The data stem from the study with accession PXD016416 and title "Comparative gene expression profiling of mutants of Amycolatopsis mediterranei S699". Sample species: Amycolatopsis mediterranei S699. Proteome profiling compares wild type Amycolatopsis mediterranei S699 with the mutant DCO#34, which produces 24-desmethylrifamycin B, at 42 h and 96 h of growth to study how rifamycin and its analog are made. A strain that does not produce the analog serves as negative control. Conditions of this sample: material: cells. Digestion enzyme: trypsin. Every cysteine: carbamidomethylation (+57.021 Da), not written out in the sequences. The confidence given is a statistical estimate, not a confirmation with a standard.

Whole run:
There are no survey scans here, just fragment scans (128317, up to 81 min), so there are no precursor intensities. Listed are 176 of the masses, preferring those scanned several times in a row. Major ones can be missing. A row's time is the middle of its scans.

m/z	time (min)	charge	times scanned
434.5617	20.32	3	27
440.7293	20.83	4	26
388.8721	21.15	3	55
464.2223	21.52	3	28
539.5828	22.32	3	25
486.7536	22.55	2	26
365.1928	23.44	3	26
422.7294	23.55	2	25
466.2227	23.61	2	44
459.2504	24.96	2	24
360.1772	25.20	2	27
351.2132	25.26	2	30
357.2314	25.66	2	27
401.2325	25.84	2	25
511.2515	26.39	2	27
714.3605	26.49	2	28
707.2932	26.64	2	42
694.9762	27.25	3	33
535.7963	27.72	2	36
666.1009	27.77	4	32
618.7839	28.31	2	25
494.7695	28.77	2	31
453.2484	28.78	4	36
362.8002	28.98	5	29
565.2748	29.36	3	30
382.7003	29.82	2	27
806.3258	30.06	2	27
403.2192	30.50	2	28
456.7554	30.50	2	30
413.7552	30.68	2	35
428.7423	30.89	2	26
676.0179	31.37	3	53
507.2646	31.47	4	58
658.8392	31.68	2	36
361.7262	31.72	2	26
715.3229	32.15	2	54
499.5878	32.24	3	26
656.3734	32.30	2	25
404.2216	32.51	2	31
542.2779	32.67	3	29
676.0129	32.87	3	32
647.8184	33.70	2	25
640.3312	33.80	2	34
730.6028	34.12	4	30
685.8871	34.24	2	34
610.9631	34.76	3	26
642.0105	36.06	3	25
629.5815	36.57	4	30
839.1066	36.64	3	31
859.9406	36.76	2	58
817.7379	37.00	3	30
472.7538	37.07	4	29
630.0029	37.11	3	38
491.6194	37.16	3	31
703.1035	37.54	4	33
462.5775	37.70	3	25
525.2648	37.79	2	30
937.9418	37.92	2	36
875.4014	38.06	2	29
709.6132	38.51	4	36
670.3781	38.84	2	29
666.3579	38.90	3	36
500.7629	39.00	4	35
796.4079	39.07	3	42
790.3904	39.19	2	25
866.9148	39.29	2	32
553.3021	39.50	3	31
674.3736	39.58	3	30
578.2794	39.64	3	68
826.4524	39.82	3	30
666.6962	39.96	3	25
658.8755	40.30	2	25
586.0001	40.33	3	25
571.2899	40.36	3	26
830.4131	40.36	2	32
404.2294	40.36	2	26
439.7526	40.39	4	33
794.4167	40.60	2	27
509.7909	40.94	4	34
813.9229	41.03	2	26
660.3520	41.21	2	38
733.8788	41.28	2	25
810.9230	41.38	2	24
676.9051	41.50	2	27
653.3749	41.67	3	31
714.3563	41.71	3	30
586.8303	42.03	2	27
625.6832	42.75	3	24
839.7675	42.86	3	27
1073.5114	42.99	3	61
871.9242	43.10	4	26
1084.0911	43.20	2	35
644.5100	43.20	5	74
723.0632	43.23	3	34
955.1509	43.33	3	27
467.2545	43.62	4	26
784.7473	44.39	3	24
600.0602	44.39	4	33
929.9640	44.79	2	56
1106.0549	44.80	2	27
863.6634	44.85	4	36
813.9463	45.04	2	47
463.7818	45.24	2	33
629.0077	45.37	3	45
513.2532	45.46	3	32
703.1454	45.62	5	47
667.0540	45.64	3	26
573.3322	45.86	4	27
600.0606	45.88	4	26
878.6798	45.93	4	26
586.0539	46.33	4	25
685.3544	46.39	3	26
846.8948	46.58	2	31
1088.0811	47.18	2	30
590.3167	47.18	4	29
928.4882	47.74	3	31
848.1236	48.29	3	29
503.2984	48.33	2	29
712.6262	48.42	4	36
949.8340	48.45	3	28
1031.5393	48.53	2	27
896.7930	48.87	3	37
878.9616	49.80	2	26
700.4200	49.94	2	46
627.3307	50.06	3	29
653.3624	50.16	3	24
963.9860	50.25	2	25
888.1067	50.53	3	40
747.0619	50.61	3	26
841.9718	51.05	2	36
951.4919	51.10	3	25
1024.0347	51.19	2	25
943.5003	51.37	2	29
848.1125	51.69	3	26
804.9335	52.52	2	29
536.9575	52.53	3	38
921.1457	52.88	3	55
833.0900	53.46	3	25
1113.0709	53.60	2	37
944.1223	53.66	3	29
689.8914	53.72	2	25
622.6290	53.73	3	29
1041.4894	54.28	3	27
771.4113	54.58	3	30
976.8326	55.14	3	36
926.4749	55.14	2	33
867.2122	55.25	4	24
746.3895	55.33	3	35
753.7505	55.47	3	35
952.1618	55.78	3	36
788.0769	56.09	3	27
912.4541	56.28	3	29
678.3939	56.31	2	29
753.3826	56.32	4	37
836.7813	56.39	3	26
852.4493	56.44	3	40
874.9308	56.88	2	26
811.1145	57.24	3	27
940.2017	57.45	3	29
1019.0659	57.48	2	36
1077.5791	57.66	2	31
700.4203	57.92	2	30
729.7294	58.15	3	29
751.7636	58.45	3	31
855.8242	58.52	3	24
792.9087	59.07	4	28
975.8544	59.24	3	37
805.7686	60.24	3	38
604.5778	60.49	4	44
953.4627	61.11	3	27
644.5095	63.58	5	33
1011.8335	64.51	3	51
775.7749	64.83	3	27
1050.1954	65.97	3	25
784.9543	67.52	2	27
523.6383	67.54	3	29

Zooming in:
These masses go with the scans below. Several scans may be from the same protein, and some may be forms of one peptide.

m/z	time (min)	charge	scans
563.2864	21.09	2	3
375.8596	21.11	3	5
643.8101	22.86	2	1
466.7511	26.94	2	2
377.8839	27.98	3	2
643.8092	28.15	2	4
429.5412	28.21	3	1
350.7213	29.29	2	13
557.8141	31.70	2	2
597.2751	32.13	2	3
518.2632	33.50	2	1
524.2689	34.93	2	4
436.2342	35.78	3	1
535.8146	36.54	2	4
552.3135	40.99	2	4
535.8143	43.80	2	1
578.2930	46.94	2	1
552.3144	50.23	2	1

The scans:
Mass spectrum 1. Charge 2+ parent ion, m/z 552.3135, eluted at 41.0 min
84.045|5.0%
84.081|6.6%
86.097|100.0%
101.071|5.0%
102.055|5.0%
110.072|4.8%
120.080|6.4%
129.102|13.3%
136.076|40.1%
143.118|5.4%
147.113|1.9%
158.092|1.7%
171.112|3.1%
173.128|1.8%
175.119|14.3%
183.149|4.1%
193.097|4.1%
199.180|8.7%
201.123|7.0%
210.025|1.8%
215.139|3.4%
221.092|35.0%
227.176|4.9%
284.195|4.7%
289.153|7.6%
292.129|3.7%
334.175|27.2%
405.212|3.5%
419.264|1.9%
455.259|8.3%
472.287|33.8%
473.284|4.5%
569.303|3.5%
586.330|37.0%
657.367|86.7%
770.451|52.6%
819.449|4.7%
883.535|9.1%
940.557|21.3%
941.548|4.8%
Fragment assignments: 175.119 y1 +R, 472.287 y4 +PSL, 586.330 y5 +N, 657.367 y6 +A, 770.451 y7 +L, 883.535 y8 +L, 940.557 y9 +G, 221.092 b2 +YG, 334.175 b3 +L, 158.092 y1-17, 455.259 y4-17, 569.303 y5-17, 193.097 a2, 143.118 internal GL-28, 171.112 internal GL, 173.128 internal SL-28, 199.180 internal LL-28, 201.123 internal SL, 227.176 internal LL, 284.195 internal GLL, 86.097 L/I immonium, 136.076 Y immonium
Suggested sequence: YGLLANPSLR
Conf.: 99%
Close rivals: none
Source protein: Argininosuccinate synthase (argG, A0A9R0NYJ8)

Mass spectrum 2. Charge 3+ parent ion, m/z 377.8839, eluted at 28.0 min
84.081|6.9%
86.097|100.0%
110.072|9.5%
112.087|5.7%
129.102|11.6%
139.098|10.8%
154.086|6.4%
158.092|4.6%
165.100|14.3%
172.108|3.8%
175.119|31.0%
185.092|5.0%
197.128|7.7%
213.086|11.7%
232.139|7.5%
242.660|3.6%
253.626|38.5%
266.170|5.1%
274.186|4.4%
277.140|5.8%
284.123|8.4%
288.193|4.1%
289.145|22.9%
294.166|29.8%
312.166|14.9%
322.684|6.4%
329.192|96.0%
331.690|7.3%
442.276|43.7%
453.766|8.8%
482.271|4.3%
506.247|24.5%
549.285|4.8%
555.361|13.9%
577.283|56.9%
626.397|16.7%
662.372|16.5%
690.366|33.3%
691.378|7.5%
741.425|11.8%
Fragment assignments: 175.119 y1 +R, 232.139 y2 +G, 329.192 y3 +P, 165.100 y3(2+), 442.276 y4 +L, 555.361 y5 +I, 626.397 y6 +A, 741.425 y7 +D, 294.166 b2 +RH, 506.247 b4 +PD, 253.626 b4(2+), 577.283 b5 +A, 289.145 b5(2+), 690.366 b6 +I, 158.092 y1-17, 312.166 y3-17, 277.140 b2-17, 266.170 a2, 549.285 a5, 662.372 a6, 185.092 internal PD-28, 213.086 internal PD, 284.123 internal PDA, 86.097 L/I immonium, 110.072 H immonium, 112.087 R-17 immonium
Suggested sequence: RHPDAILPGR
Conf.: 99%
Close rivals: none
Source protein: Argininosuccinate lyase (argH, A0A9R0UBB9)

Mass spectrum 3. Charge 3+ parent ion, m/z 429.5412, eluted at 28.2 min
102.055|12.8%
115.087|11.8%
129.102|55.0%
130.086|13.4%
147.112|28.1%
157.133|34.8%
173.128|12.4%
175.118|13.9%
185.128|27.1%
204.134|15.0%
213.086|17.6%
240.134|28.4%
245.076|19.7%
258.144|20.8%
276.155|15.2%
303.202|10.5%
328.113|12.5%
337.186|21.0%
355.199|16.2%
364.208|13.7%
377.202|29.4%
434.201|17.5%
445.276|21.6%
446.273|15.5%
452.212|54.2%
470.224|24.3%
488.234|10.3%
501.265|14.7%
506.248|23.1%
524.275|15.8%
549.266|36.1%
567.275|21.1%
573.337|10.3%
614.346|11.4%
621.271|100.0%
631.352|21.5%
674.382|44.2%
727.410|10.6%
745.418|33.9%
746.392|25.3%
Fragment assignments: 147.112 y1 +K, 276.155 y2 +E, 377.202 y3 +T, 506.248 y4 +E, 621.271 y5 +D, 258.144 b2 +EK, 355.199 b3 +P, 470.224 b4 +D, 567.275 b5 +P, 129.102 y1-18, 130.086 y1-17, 488.234 y4-18, 240.134 b2-18, 337.186 b3-18, 452.212 b4-18, 549.266 b5-18, 102.055 a1, 213.086 internal PD, 245.076 internal DE
Suggested sequence: EKPDPVDETEK
Conf.: 99%
Close rivals: none
Source protein: Chromosome segregation-related protein (RAM_07990, A0A9R0NT11)

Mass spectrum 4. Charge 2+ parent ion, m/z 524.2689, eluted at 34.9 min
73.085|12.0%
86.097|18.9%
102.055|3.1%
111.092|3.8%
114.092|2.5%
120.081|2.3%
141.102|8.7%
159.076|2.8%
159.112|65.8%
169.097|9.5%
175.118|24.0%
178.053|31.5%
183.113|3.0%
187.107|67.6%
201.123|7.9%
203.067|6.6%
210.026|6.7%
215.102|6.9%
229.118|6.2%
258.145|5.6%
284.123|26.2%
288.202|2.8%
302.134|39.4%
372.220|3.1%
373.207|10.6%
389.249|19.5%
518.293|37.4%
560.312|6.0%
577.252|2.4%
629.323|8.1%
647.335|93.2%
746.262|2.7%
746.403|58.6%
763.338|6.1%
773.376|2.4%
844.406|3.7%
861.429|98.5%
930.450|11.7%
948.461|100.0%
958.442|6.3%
Fragment assignments: 175.118 y1 +R, 288.202 y2 +I, 389.249 y3 +T, 518.293 y4 +E, 647.335 y5 +E, 746.403 y6 +V, 861.429 y7 +D, 948.461 y8 +S, 187.107 b2 +VS, 302.134 b3 +D, 372.220 y3-17, 629.323 y5-18, 844.406 y7-17, 930.450 y8-18, 169.097 b2-18, 284.123 b3-18, 159.112 a2, 201.123 internal VE-28, 203.067 internal SD, 215.102 internal DV, 229.118 internal VE, 86.097 L/I immonium, 102.055 E immonium
Suggested sequence: VSDVEETIR
Conf.: 99%
Close rivals: none
Source protein: Chromosome segregation-related protein (RAM_07990, A0A9R0NT11)

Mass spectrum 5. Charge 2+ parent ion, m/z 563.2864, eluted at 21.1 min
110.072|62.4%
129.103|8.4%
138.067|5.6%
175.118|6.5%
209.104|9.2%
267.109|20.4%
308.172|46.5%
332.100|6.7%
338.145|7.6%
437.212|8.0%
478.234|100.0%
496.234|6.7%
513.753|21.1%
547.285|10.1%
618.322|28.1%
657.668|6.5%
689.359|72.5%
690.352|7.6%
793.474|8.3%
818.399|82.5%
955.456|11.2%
Fragment assignments: 175.118 y1 +R, 547.285 y5, 618.322 y6 +A, 689.359 y7 +A, 818.399 y8 +E, 955.456 y9 +H, 478.234 y9(2+), 513.753 y10(2+) +A, 308.172 b3 +VAH, 437.212 b4 +E, 209.104 internal AH, 267.109 internal HE, 338.145 internal AHE, 110.072 H immonium
Suggested sequence: VAHEAAGESVR
Conf.: 99%
Close rivals: none
Source protein: Argininosuccinate lyase (argH, A0A9R0UBB9)

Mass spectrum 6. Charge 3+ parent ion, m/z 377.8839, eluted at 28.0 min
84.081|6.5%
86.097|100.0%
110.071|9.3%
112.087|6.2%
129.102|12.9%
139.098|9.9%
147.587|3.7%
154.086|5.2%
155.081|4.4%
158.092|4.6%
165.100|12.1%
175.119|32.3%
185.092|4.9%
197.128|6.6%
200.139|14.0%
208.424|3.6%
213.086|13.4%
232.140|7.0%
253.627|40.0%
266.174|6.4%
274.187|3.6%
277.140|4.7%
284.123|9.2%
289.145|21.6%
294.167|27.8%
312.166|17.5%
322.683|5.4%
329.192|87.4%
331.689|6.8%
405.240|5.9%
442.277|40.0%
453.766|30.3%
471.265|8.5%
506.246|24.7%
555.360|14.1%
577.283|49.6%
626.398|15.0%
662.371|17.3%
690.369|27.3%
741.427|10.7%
The same precursor as scan 2 and at about the same time. Recurring here: that scan's y1, y2, y3, y3(2+), y4, y5, y6 and y7.
Fragment assignments: 175.119 y1 +R, 232.140 y2 +G, 329.192 y3 +P, 165.100 y3(2+), 442.277 y4 +L, 555.360 y5 +I, 626.398 y6 +A, 741.427 y7 +D, 294.167 b2 +RH, 147.587 b2(2+), 506.246 b4 +PD, 253.627 b4(2+), 577.283 b5 +A, 289.145 b5(2+), 690.369 b6 +I, 158.092 y1-17, 312.166 y3-17, 277.140 b2-17, 266.174 a2, 662.371 a6, 155.081 internal PG, 185.092 internal PD-28, 213.086 internal PD, 284.123 internal PDA, 86.097 L/I immonium, 110.071 H immonium, 112.087 R-17 immonium
Suggested sequence: RHPDAILPGR
Conf.: 99%
Close rivals: none
Source protein: Argininosuccinate lyase (argH, A0A9R0UBB9)

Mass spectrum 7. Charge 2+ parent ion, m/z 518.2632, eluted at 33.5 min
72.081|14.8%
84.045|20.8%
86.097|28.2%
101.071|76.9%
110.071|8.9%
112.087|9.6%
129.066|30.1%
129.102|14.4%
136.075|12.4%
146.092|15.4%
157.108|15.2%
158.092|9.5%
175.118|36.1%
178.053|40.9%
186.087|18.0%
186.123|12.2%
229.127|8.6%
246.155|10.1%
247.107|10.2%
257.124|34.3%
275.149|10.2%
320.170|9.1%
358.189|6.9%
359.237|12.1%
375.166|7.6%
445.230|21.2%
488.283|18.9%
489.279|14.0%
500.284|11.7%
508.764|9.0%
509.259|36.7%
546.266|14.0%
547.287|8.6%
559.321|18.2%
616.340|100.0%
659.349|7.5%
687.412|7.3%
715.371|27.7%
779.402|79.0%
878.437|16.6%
Fragment assignments: 175.118 y1 +R, 246.155 y2 +A, 359.237 y3 +I, 488.283 y4 +E, 559.321 y5 +A, 616.340 y6 +G, 779.402 y7 +Y, 129.066 b2 +AG, 257.124 b3 +Q, 157.108 y1-18, 158.092 y1-17, 445.230 y8-18(2+), 101.071 a2, 229.127 a3, 509.259 precursor-18(2+), 186.087 internal GQ, 84.045 E-18 immonium, 86.097 L/I immonium, 112.087 R-17 immonium, 136.075 Y immonium
Suggested sequence: AGQYGAEIAR
Conf.: 99%
Close rivals: none
Source protein: Argininosuccinate synthase (argG, A0A9R0NYJ8)

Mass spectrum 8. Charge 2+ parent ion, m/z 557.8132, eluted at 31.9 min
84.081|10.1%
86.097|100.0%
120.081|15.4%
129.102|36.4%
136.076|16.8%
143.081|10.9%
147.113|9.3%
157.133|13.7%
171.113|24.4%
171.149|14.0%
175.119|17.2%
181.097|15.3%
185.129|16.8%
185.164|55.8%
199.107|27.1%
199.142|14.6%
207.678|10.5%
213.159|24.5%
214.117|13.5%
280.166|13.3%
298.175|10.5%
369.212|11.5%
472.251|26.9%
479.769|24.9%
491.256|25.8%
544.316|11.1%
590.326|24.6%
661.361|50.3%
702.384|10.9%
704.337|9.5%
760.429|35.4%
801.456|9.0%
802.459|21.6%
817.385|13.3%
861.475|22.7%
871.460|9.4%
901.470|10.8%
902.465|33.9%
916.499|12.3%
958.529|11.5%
Fragment assignments: 175.119 y1 +R, 491.256 y5, 590.326 y6 +V, 661.361 y7 +A, 760.429 y8 +V, 861.475 y9 +T, 958.529 y10 +P, 479.769 y10(2+), 129.102 a2, 280.166 internal VPT-18, 298.175 internal VPT, 369.212 internal PTVA
Suggested sequence: GVPTVAVSAGTR
Conf.: 99%
Close rivals: none
Source protein: 5'-nucleotidase (surE, A0A9R0NWN5)

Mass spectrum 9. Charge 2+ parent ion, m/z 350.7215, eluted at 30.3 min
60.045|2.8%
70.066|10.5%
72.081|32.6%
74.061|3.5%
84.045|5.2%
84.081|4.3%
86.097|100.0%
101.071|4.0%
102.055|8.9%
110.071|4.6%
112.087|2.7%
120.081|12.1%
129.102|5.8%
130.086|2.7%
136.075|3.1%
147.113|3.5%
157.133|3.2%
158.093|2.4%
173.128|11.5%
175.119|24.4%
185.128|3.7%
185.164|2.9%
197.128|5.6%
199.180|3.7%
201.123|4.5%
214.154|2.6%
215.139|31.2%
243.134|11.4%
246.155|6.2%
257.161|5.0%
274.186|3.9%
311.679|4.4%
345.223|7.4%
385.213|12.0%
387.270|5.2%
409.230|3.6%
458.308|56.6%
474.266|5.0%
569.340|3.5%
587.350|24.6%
Fragment assignments: 147.113 y1 +K, 587.350 y7, 185.128 b2 +LA, 129.102 y1-18, 130.086 y1-17, 257.161 y3-18, 157.133 a2, 214.154 a3, 84.081 K-17 immonium, 86.097 L/I immonium
Suggested sequence: LAGIAAGK
Conf.: 35%
Close rivals: none
Source protein: Subtilisin-like serine protease (RAM_08925, A0A9R0U790), if the peptide is right

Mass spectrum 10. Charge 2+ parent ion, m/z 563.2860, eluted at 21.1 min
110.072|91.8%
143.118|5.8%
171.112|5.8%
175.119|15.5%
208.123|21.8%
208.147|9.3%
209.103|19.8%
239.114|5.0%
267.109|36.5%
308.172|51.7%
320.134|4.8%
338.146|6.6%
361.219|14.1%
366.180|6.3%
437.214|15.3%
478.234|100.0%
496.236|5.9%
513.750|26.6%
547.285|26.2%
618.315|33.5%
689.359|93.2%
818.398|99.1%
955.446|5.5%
The same precursor as scan 5 and at about the same time. Recurring here: that scan's y1, y5, y6, y7, y8, y9, y9(2+) and y10(2+).
Fragment assignments: 175.119 y1 +R, 361.219 y3 +SV, 547.285 y5 +GE, 618.315 y6 +A, 689.359 y7 +A, 818.398 y8 +E, 955.446 y9 +H, 478.234 y9(2+), 513.750 y10(2+) +A, 171.112 b2 +VA, 308.172 b3 +H, 437.214 b4 +E, 143.118 a2, 209.103 internal AH, 239.114 internal HE-28, 267.109 internal HE, 320.134 internal AHE-18, 338.146 internal AHE, 110.072 H immonium
Suggested sequence: VAHEAAGESVR
Conf.: 99%
Close rivals: none
Source protein: Argininosuccinate lyase (argH, A0A9R0UBB9)

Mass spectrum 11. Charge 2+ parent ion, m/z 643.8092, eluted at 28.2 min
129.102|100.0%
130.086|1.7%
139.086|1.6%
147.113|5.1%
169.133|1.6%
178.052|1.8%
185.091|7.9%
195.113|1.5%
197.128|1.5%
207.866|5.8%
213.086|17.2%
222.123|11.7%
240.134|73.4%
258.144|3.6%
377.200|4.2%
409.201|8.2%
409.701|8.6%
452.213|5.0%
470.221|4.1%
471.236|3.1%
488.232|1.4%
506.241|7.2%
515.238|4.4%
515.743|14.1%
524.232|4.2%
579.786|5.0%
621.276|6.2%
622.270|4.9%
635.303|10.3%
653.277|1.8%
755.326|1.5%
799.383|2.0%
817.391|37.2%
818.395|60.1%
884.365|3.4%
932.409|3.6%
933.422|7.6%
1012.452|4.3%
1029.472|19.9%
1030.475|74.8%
Same neutral mass as scan 3, at another charge and at about the same time. Recurring here: scan 3's b2, b4, y1, y3, y4 and y5.
Fragment assignments: 147.113 y1 +K, 377.200 y3 +TE, 506.241 y4 +E, 621.276 y5 +D, 817.391 y7 +PV, 409.201 y7(2+), 932.409 y8 +D, 1029.472 y9 +P, 515.238 y9(2+), 258.144 b2 +EK, 470.221 b4 +PD, 129.102 y1-18, 130.086 y1-17, 488.232 y4-18, 799.383 y7-18, 1012.452 y9-17, 240.134 b2-18, 452.213 b4-18, 635.303 precursor-17(2+), 524.232 internal PDPVD, 653.277 internal PDPVDE, 409.701 y7(2+) isotope
Suggested sequence: EKPDPVDETEK
Conf.: 99%
Close rivals: none
Source protein: Chromosome segregation-related protein (RAM_07990, A0A9R0NT11)

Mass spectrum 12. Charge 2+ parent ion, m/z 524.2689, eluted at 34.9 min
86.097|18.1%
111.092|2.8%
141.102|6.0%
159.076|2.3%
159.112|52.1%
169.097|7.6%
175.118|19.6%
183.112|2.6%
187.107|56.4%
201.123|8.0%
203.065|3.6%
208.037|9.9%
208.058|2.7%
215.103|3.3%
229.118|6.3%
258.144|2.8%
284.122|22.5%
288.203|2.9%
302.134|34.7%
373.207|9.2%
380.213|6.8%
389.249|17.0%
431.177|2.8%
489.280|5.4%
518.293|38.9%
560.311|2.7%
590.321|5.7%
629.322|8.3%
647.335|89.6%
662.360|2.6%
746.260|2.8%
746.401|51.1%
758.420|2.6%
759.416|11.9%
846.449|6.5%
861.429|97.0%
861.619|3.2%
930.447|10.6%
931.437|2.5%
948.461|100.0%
The same precursor as scan 4 and at about the same time. Recurring here: that scan's y1, y2, y3, y4, y5, y6, y7 and y8.
Fragment assignments: 175.118 y1 +R, 288.203 y2 +I, 389.249 y3 +T, 518.293 y4 +E, 647.335 y5 +E, 746.401 y6 +V, 861.429 y7 +D, 948.461 y8 +S, 187.107 b2 +VS, 302.134 b3 +D, 629.322 y5-18, 930.447 y8-18, 931.437 y8-17, 169.097 b2-18, 284.122 b3-18, 159.112 a2, 201.123 internal VE-28, 203.065 internal SD, 215.103 internal DV, 229.118 internal VE, 431.177 internal SDVE, 86.097 L/I immonium
Suggested sequence: VSDVEETIR
Conf.: 99%
Close rivals: none
Source protein: Chromosome segregation-related protein (RAM_07990, A0A9R0NT11)

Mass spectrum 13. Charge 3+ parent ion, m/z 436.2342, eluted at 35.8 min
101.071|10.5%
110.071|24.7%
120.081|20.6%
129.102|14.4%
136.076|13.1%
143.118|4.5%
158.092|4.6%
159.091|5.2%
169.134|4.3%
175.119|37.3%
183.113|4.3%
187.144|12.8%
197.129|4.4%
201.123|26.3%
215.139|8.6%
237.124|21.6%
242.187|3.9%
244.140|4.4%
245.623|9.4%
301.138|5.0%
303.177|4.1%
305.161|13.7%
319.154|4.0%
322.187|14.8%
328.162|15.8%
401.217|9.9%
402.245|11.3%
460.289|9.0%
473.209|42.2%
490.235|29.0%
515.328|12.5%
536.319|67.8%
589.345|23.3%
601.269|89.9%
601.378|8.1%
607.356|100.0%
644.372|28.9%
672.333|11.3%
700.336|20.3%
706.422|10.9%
Fragment assignments: 175.119 y1 +R, 322.187 y2 +F, 536.319 y4 +TL, 607.356 y5 +A, 706.422 y6 +V, 244.140 b2 +SR, 473.209 b4 +ND, 601.269 b5 +Q, 301.138 b5(2+), 700.336 b6 +V, 158.092 y1-17, 305.161 y2-17, 589.345 y5-18, 187.144 internal TL-28, 197.129 internal TL-18, 215.139 internal TL, 101.071 Q immonium, 120.081 F immonium
Suggested sequence: SRNDQVATLFR
Conf.: 99%
Close rivals: none
Source protein: Argininosuccinate lyase (argH, A0A9R0UBB9)

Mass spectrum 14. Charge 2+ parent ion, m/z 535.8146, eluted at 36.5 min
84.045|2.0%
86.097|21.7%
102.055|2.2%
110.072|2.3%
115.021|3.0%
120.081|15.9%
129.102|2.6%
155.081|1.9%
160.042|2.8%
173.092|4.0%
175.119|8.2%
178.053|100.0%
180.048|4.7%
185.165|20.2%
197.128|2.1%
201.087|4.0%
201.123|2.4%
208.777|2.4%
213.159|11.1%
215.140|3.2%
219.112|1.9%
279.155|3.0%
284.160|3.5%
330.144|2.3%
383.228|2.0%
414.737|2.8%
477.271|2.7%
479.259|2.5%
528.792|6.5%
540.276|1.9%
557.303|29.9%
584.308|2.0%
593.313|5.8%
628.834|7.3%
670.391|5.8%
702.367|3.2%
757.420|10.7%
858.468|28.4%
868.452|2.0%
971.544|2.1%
Fragment assignments: 175.119 y1 +R, 557.303 y5, 279.155 y5(2+), 670.391 y6 +L, 757.420 y7 +S, 858.468 y8 +T, 971.544 y9 +L, 213.159 b2 +VL, 540.276 y5-17, 477.271 y9-18(2+), 383.228 b4-18, 185.165 a2, 197.128 internal PV, 201.123 internal SL, 215.140 internal LT, 84.045 E-18 immonium, 86.097 L/I immonium, 102.055 E immonium
Suggested sequence: VLTSLPVGER
Conf.: 99%
Close rivals: none
Source protein: Argininosuccinate synthase (argG, A0A9R0NYJ8)

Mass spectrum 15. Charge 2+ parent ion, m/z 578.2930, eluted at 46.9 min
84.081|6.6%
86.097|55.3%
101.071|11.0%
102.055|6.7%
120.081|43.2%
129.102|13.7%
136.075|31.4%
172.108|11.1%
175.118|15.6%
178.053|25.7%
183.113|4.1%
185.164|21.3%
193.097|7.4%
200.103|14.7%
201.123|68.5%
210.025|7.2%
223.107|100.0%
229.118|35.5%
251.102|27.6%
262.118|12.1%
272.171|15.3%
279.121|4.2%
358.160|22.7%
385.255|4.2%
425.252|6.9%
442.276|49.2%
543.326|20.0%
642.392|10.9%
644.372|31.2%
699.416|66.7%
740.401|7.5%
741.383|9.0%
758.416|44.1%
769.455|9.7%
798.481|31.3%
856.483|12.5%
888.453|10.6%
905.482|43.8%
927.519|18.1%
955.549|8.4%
Fragment assignments: 175.118 y1 +R, 442.276 y4 +PLG, 543.326 y5 +T, 644.372 y6 +T, 758.416 y7 +N, 905.482 y8 +F, 251.102 b2 +SY, 425.252 y4-17, 740.401 y7-18, 741.383 y7-17, 888.453 y8-17, 223.107 a2, 262.118 internal FN, 86.097 L/I immonium, 120.081 F immonium, 136.075 Y immonium
Suggested sequence: SYFNTTPLGR
Conf.: 99%
Close rivals: none
Source protein: Argininosuccinate synthase (argG, A0A9R0NYJ8)

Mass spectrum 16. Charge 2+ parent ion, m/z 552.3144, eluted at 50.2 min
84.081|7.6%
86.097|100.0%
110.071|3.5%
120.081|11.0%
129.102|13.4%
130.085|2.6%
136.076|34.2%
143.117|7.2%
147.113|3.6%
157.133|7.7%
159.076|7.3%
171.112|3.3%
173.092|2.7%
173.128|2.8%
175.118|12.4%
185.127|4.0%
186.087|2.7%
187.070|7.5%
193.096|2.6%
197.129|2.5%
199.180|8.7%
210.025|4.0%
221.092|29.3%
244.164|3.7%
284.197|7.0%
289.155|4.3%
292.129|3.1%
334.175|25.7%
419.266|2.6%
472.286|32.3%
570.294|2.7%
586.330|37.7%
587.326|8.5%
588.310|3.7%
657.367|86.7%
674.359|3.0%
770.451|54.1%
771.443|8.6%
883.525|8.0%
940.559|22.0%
The same precursor as scan 1, but 9 min later. The peaks in common include scan 1's b2, b3, y1, y4, y5, y6, y7 and y9.
Fragment assignments: 175.118 y1 +R, 472.286 y4 +PSL, 586.330 y5 +N, 657.367 y6 +A, 770.451 y7 +L, 940.559 y9 +GL, 221.092 b2 +YG, 334.175 b3 +L, 193.096 a2, 143.117 internal GL-28, 157.133 internal LA-28, 171.112 internal GL, 185.127 internal LA, 186.087 internal AN, 284.197 internal GLL, 86.097 L/I immonium, 136.076 Y immonium
Suggested sequence: YGLLANPSLR
Conf.: 99%
Close rivals: none
Source protein: Argininosuccinate synthase (argG, A0A9R0NYJ8)

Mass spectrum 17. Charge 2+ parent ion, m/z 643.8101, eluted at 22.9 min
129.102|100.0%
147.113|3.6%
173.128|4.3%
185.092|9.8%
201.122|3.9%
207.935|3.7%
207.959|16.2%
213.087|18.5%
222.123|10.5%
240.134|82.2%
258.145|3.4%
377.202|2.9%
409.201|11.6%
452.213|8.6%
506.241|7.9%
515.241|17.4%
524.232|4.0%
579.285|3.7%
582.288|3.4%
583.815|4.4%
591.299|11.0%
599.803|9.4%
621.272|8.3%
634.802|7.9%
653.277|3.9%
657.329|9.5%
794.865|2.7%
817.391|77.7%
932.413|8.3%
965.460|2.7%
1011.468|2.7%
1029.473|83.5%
Same precursor as scan 11, but 5 min earlier. The peaks in common include that scan's y3, y4, y5, y7, y7(2+), y8, y9 and y9(2+).
Fragment assignments: 147.113 y1 +K, 377.202 y3 +TE, 506.241 y4 +E, 621.272 y5 +D, 817.391 y7 +PV, 409.201 y7(2+), 932.413 y8 +D, 1029.473 y9 +P, 515.241 y9(2+), 579.285 y10(2+) +K, 258.145 b2 +EK, 1011.468 b9, 129.102 y1-18, 240.134 b2-18, 452.213 b4-18, 634.802 precursor-18(2+), 185.092 internal PD-28, 213.087 internal PD, 524.232 internal PDPVD, 653.277 internal PDPVDE
Suggested sequence: EKPDPVDETEK
Conf.: 99%
Close rivals: none
Source protein: Chromosome segregation-related protein (RAM_07990, A0A9R0NT11)

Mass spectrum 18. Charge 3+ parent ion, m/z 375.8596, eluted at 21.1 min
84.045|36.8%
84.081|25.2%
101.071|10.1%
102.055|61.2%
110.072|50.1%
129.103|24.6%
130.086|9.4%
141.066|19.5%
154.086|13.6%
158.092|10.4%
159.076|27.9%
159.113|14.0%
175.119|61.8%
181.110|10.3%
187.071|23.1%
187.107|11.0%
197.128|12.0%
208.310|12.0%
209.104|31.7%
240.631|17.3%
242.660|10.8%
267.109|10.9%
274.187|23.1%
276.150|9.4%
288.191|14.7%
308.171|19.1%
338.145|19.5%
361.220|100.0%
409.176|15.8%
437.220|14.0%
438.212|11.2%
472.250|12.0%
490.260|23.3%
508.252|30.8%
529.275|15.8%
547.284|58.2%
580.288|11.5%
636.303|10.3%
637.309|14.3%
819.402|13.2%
The same neutral mass as scan 10, at another charge and at about the same time. The peaks in common include that scan's b3, b4, y1, y3 and y5.
Fragment assignments: 175.119 y1 +R, 274.187 y2 +V, 361.220 y3 +S, 490.260 y4 +E, 547.284 y5 +G, 308.171 b3 +VAH, 437.220 b4 +E, 508.252 b5 +A, 636.303 b7 +AG, 158.092 y1-17, 472.250 y4-18, 529.275 y5-18, 159.076 internal GE-28, 159.113 internal SV-28, 181.110 internal AH-28, 187.071 internal GE, 187.107 internal SV, 209.104 internal AH, 267.109 internal HE, 338.145 internal AHE, 84.045 E-18 immonium, 102.055 E immonium, 110.072 H immonium
Suggested sequence: VAHEAAGESVR
Conf.: 99%
Close rivals: none
Source protein: Argininosuccinate lyase (argH, A0A9R0UBB9)

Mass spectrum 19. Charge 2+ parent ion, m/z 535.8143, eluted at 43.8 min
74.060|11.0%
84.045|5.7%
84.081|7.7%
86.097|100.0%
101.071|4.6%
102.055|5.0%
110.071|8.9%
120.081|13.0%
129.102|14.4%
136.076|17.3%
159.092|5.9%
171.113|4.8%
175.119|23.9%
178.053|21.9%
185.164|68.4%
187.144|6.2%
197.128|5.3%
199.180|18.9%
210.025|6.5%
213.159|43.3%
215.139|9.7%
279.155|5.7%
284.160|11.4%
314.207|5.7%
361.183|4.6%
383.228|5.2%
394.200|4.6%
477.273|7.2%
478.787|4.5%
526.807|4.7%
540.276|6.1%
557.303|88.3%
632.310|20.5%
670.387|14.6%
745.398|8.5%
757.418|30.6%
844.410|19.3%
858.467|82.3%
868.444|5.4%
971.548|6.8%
The same precursor as scan 14, but 7 min later. The peaks in common include that scan's b2, y1, y5, y5(2+), y6, y7, y8 and y9.
Fragment assignments: 175.119 y1 +R, 361.183 y3 +GE, 557.303 y5 +PV, 279.155 y5(2+), 670.387 y6 +L, 757.418 y7 +S, 858.467 y8 +T, 971.548 y9 +L, 213.159 b2 +VL, 314.207 b3 +T, 540.276 y5-17, 477.273 y9-18(2+), 383.228 b4-18, 185.164 a2, 526.807 precursor-18(2+), 187.144 internal LT-28, 197.128 internal PV, 215.139 internal LT, 74.060 T immonium, 84.045 E-18 immonium, 86.097 L/I immonium, 102.055 E immonium
Suggested sequence: VLTSLPVGER
Conf.: 99%
Close rivals: none
Source protein: Argininosuccinate synthase (argG, A0A9R0NYJ8)

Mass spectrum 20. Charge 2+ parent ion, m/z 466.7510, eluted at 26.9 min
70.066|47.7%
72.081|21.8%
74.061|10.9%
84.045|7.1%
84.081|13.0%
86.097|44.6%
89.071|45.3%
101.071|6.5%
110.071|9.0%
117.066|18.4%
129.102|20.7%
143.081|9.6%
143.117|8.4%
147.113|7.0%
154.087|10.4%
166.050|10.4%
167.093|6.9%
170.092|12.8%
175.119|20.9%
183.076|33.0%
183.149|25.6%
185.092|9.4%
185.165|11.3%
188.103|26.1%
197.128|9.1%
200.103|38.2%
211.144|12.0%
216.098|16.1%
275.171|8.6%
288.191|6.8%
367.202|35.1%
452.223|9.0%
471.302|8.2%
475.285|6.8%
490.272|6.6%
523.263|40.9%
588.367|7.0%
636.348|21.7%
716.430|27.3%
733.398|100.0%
Fragment assignments: 175.119 y1 +R, 452.223 y3 +YN, 523.263 y4 +A, 636.348 y5 +L, 733.398 y6 +P, 367.202 y6(2+), 200.103 b2 +AQ, 183.076 b2-17, 183.149 internal PL-28, 211.144 internal PL, 70.066 P immonium, 84.045 Q-17 immonium, 86.097 L/I immonium, 101.071 Q immonium
Suggested sequence: AQPLAYNR
Conf.: 99%
Close rivals: none
Source protein: Argininosuccinate lyase (argH, A0A9R0UBB9)

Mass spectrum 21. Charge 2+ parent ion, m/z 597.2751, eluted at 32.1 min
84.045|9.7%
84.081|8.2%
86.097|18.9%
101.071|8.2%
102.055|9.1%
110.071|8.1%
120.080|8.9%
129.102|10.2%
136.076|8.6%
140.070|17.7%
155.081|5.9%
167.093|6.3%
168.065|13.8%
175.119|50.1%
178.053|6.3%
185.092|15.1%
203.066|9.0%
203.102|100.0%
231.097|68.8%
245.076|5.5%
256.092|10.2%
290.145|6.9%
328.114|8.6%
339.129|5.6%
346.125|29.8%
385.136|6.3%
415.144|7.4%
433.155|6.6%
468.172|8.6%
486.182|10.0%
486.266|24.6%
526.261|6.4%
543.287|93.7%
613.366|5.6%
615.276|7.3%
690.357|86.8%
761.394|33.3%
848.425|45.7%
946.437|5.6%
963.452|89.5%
Fragment assignments: 175.119 y1 +R, 290.145 y2 +D, 486.266 y4 +PV, 543.287 y5 +G, 690.357 y6 +F, 761.394 y7 +A, 848.425 y8 +S, 963.452 y9 +D, 231.097 b2 +TE, 346.125 b3 +D, 433.155 b4 +S, 526.261 y5-17, 328.114 b3-18, 415.144 b4-18, 486.182 b5-18, 203.102 a2, 155.081 internal GP, 203.066 internal DS, 245.076 internal ED, 84.045 E-18 immonium, 102.055 E immonium, 120.080 F immonium
Suggested sequence: TEDSAFGPVDR
Conf.: 99%
Close rivals: none
Source protein: Argininosuccinate synthase (argG, A0A9R0NYJ8)

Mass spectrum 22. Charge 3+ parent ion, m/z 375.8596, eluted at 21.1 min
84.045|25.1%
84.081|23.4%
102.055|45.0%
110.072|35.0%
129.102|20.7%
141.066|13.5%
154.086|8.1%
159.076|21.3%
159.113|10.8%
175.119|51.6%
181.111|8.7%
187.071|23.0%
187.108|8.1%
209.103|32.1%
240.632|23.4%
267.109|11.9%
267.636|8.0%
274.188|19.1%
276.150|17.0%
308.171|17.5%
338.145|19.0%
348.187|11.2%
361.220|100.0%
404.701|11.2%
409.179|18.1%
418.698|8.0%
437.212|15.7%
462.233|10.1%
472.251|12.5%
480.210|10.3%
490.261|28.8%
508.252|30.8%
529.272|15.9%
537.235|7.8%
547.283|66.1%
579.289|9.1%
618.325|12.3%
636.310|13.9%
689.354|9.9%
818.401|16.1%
Same precursor as scan 18 and at about the same time. The peaks in common include scan 18's b4, b5, b7, y1, y2, y3, y4 and y5.
Fragment assignments: 175.119 y1 +R, 274.188 y2 +V, 361.220 y3 +S, 181.111 y3(2+), 490.261 y4 +E, 547.283 y5 +G, 618.325 y6 +A, 689.354 y7 +A, 818.401 y8 +E, 308.171 b3 +VAH, 437.212 b4 +E, 508.252 b5 +A, 579.289 b6 +A, 636.310 b7 +G, 472.251 y4-18, 529.272 y5-18, 159.076 internal GE-28, 159.113 internal SV-28, 187.071 internal GE, 187.108 internal SV, 209.103 internal AH, 267.109 internal HE, 338.145 internal AHE, 84.045 E-18 immonium, 102.055 E immonium, 110.072 H immonium
Suggested sequence: VAHEAAGESVR
Conf.: 99%
Close rivals: none
Source protein: Argininosuccinate lyase (argH, A0A9R0UBB9)

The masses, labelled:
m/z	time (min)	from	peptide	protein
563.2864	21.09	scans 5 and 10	VAHEAAGESVR	argH
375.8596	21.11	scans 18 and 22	VAHEAAGESVR	argH
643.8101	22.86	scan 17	EKPDPVDETEK	Chromosome segregation-related protein (A0A9R0NT11)
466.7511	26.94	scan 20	AQPLAYNR	argH
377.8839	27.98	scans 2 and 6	RHPDAILPGR	argH
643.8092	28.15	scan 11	EKPDPVDETEK	Chromosome segregation-related protein (A0A9R0NT11)
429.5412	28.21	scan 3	EKPDPVDETEK	Chromosome segregation-related protein (A0A9R0NT11)
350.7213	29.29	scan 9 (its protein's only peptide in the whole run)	LAGIAAGK (only a guess)	Subtilisin-like serine protease (A0A9R0U790), if the peptide is right (rests on one peptide)
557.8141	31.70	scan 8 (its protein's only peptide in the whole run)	GVPTVAVSAGTR	surE (rests on one peptide)
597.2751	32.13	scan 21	TEDSAFGPVDR	argG
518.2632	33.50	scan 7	AGQYGAEIAR	argG
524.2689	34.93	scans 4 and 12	VSDVEETIR	Chromosome segregation-related protein (A0A9R0NT11)
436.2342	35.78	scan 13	SRNDQVATLFR	argH
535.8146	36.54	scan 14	VLTSLPVGER	argG
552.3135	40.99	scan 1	YGLLANPSLR	argG
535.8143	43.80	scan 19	VLTSLPVGER	argG
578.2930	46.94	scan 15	SYFNTTPLGR	argG
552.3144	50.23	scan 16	YGLLANPSLR	argG

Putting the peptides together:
- Scans 1, 7, 14, 15, 16, 19 and 21: 5 peptides of Argininosuccinate synthase (argG, A0A9R0NYJ8). These scans cover residues 4-13, 60-69, 98-107, 143-152 and 392-402 of its 481 residues.
- Scans 2, 5, 6, 10, 13, 18, 20 and 22: 4 peptides of Argininosuccinate lyase (argH, A0A9R0UBB9). These scans cover residues 115-125, 152-161, 319-326 and 390-400 of its 471 residues.
- Scans 3, 4, 11, 12 and 17: 2 peptides of Chromosome segregation-related protein (RAM_07990, A0A9R0NT11). These scans cover residues 336-346 and 350-358 of its 402 residues.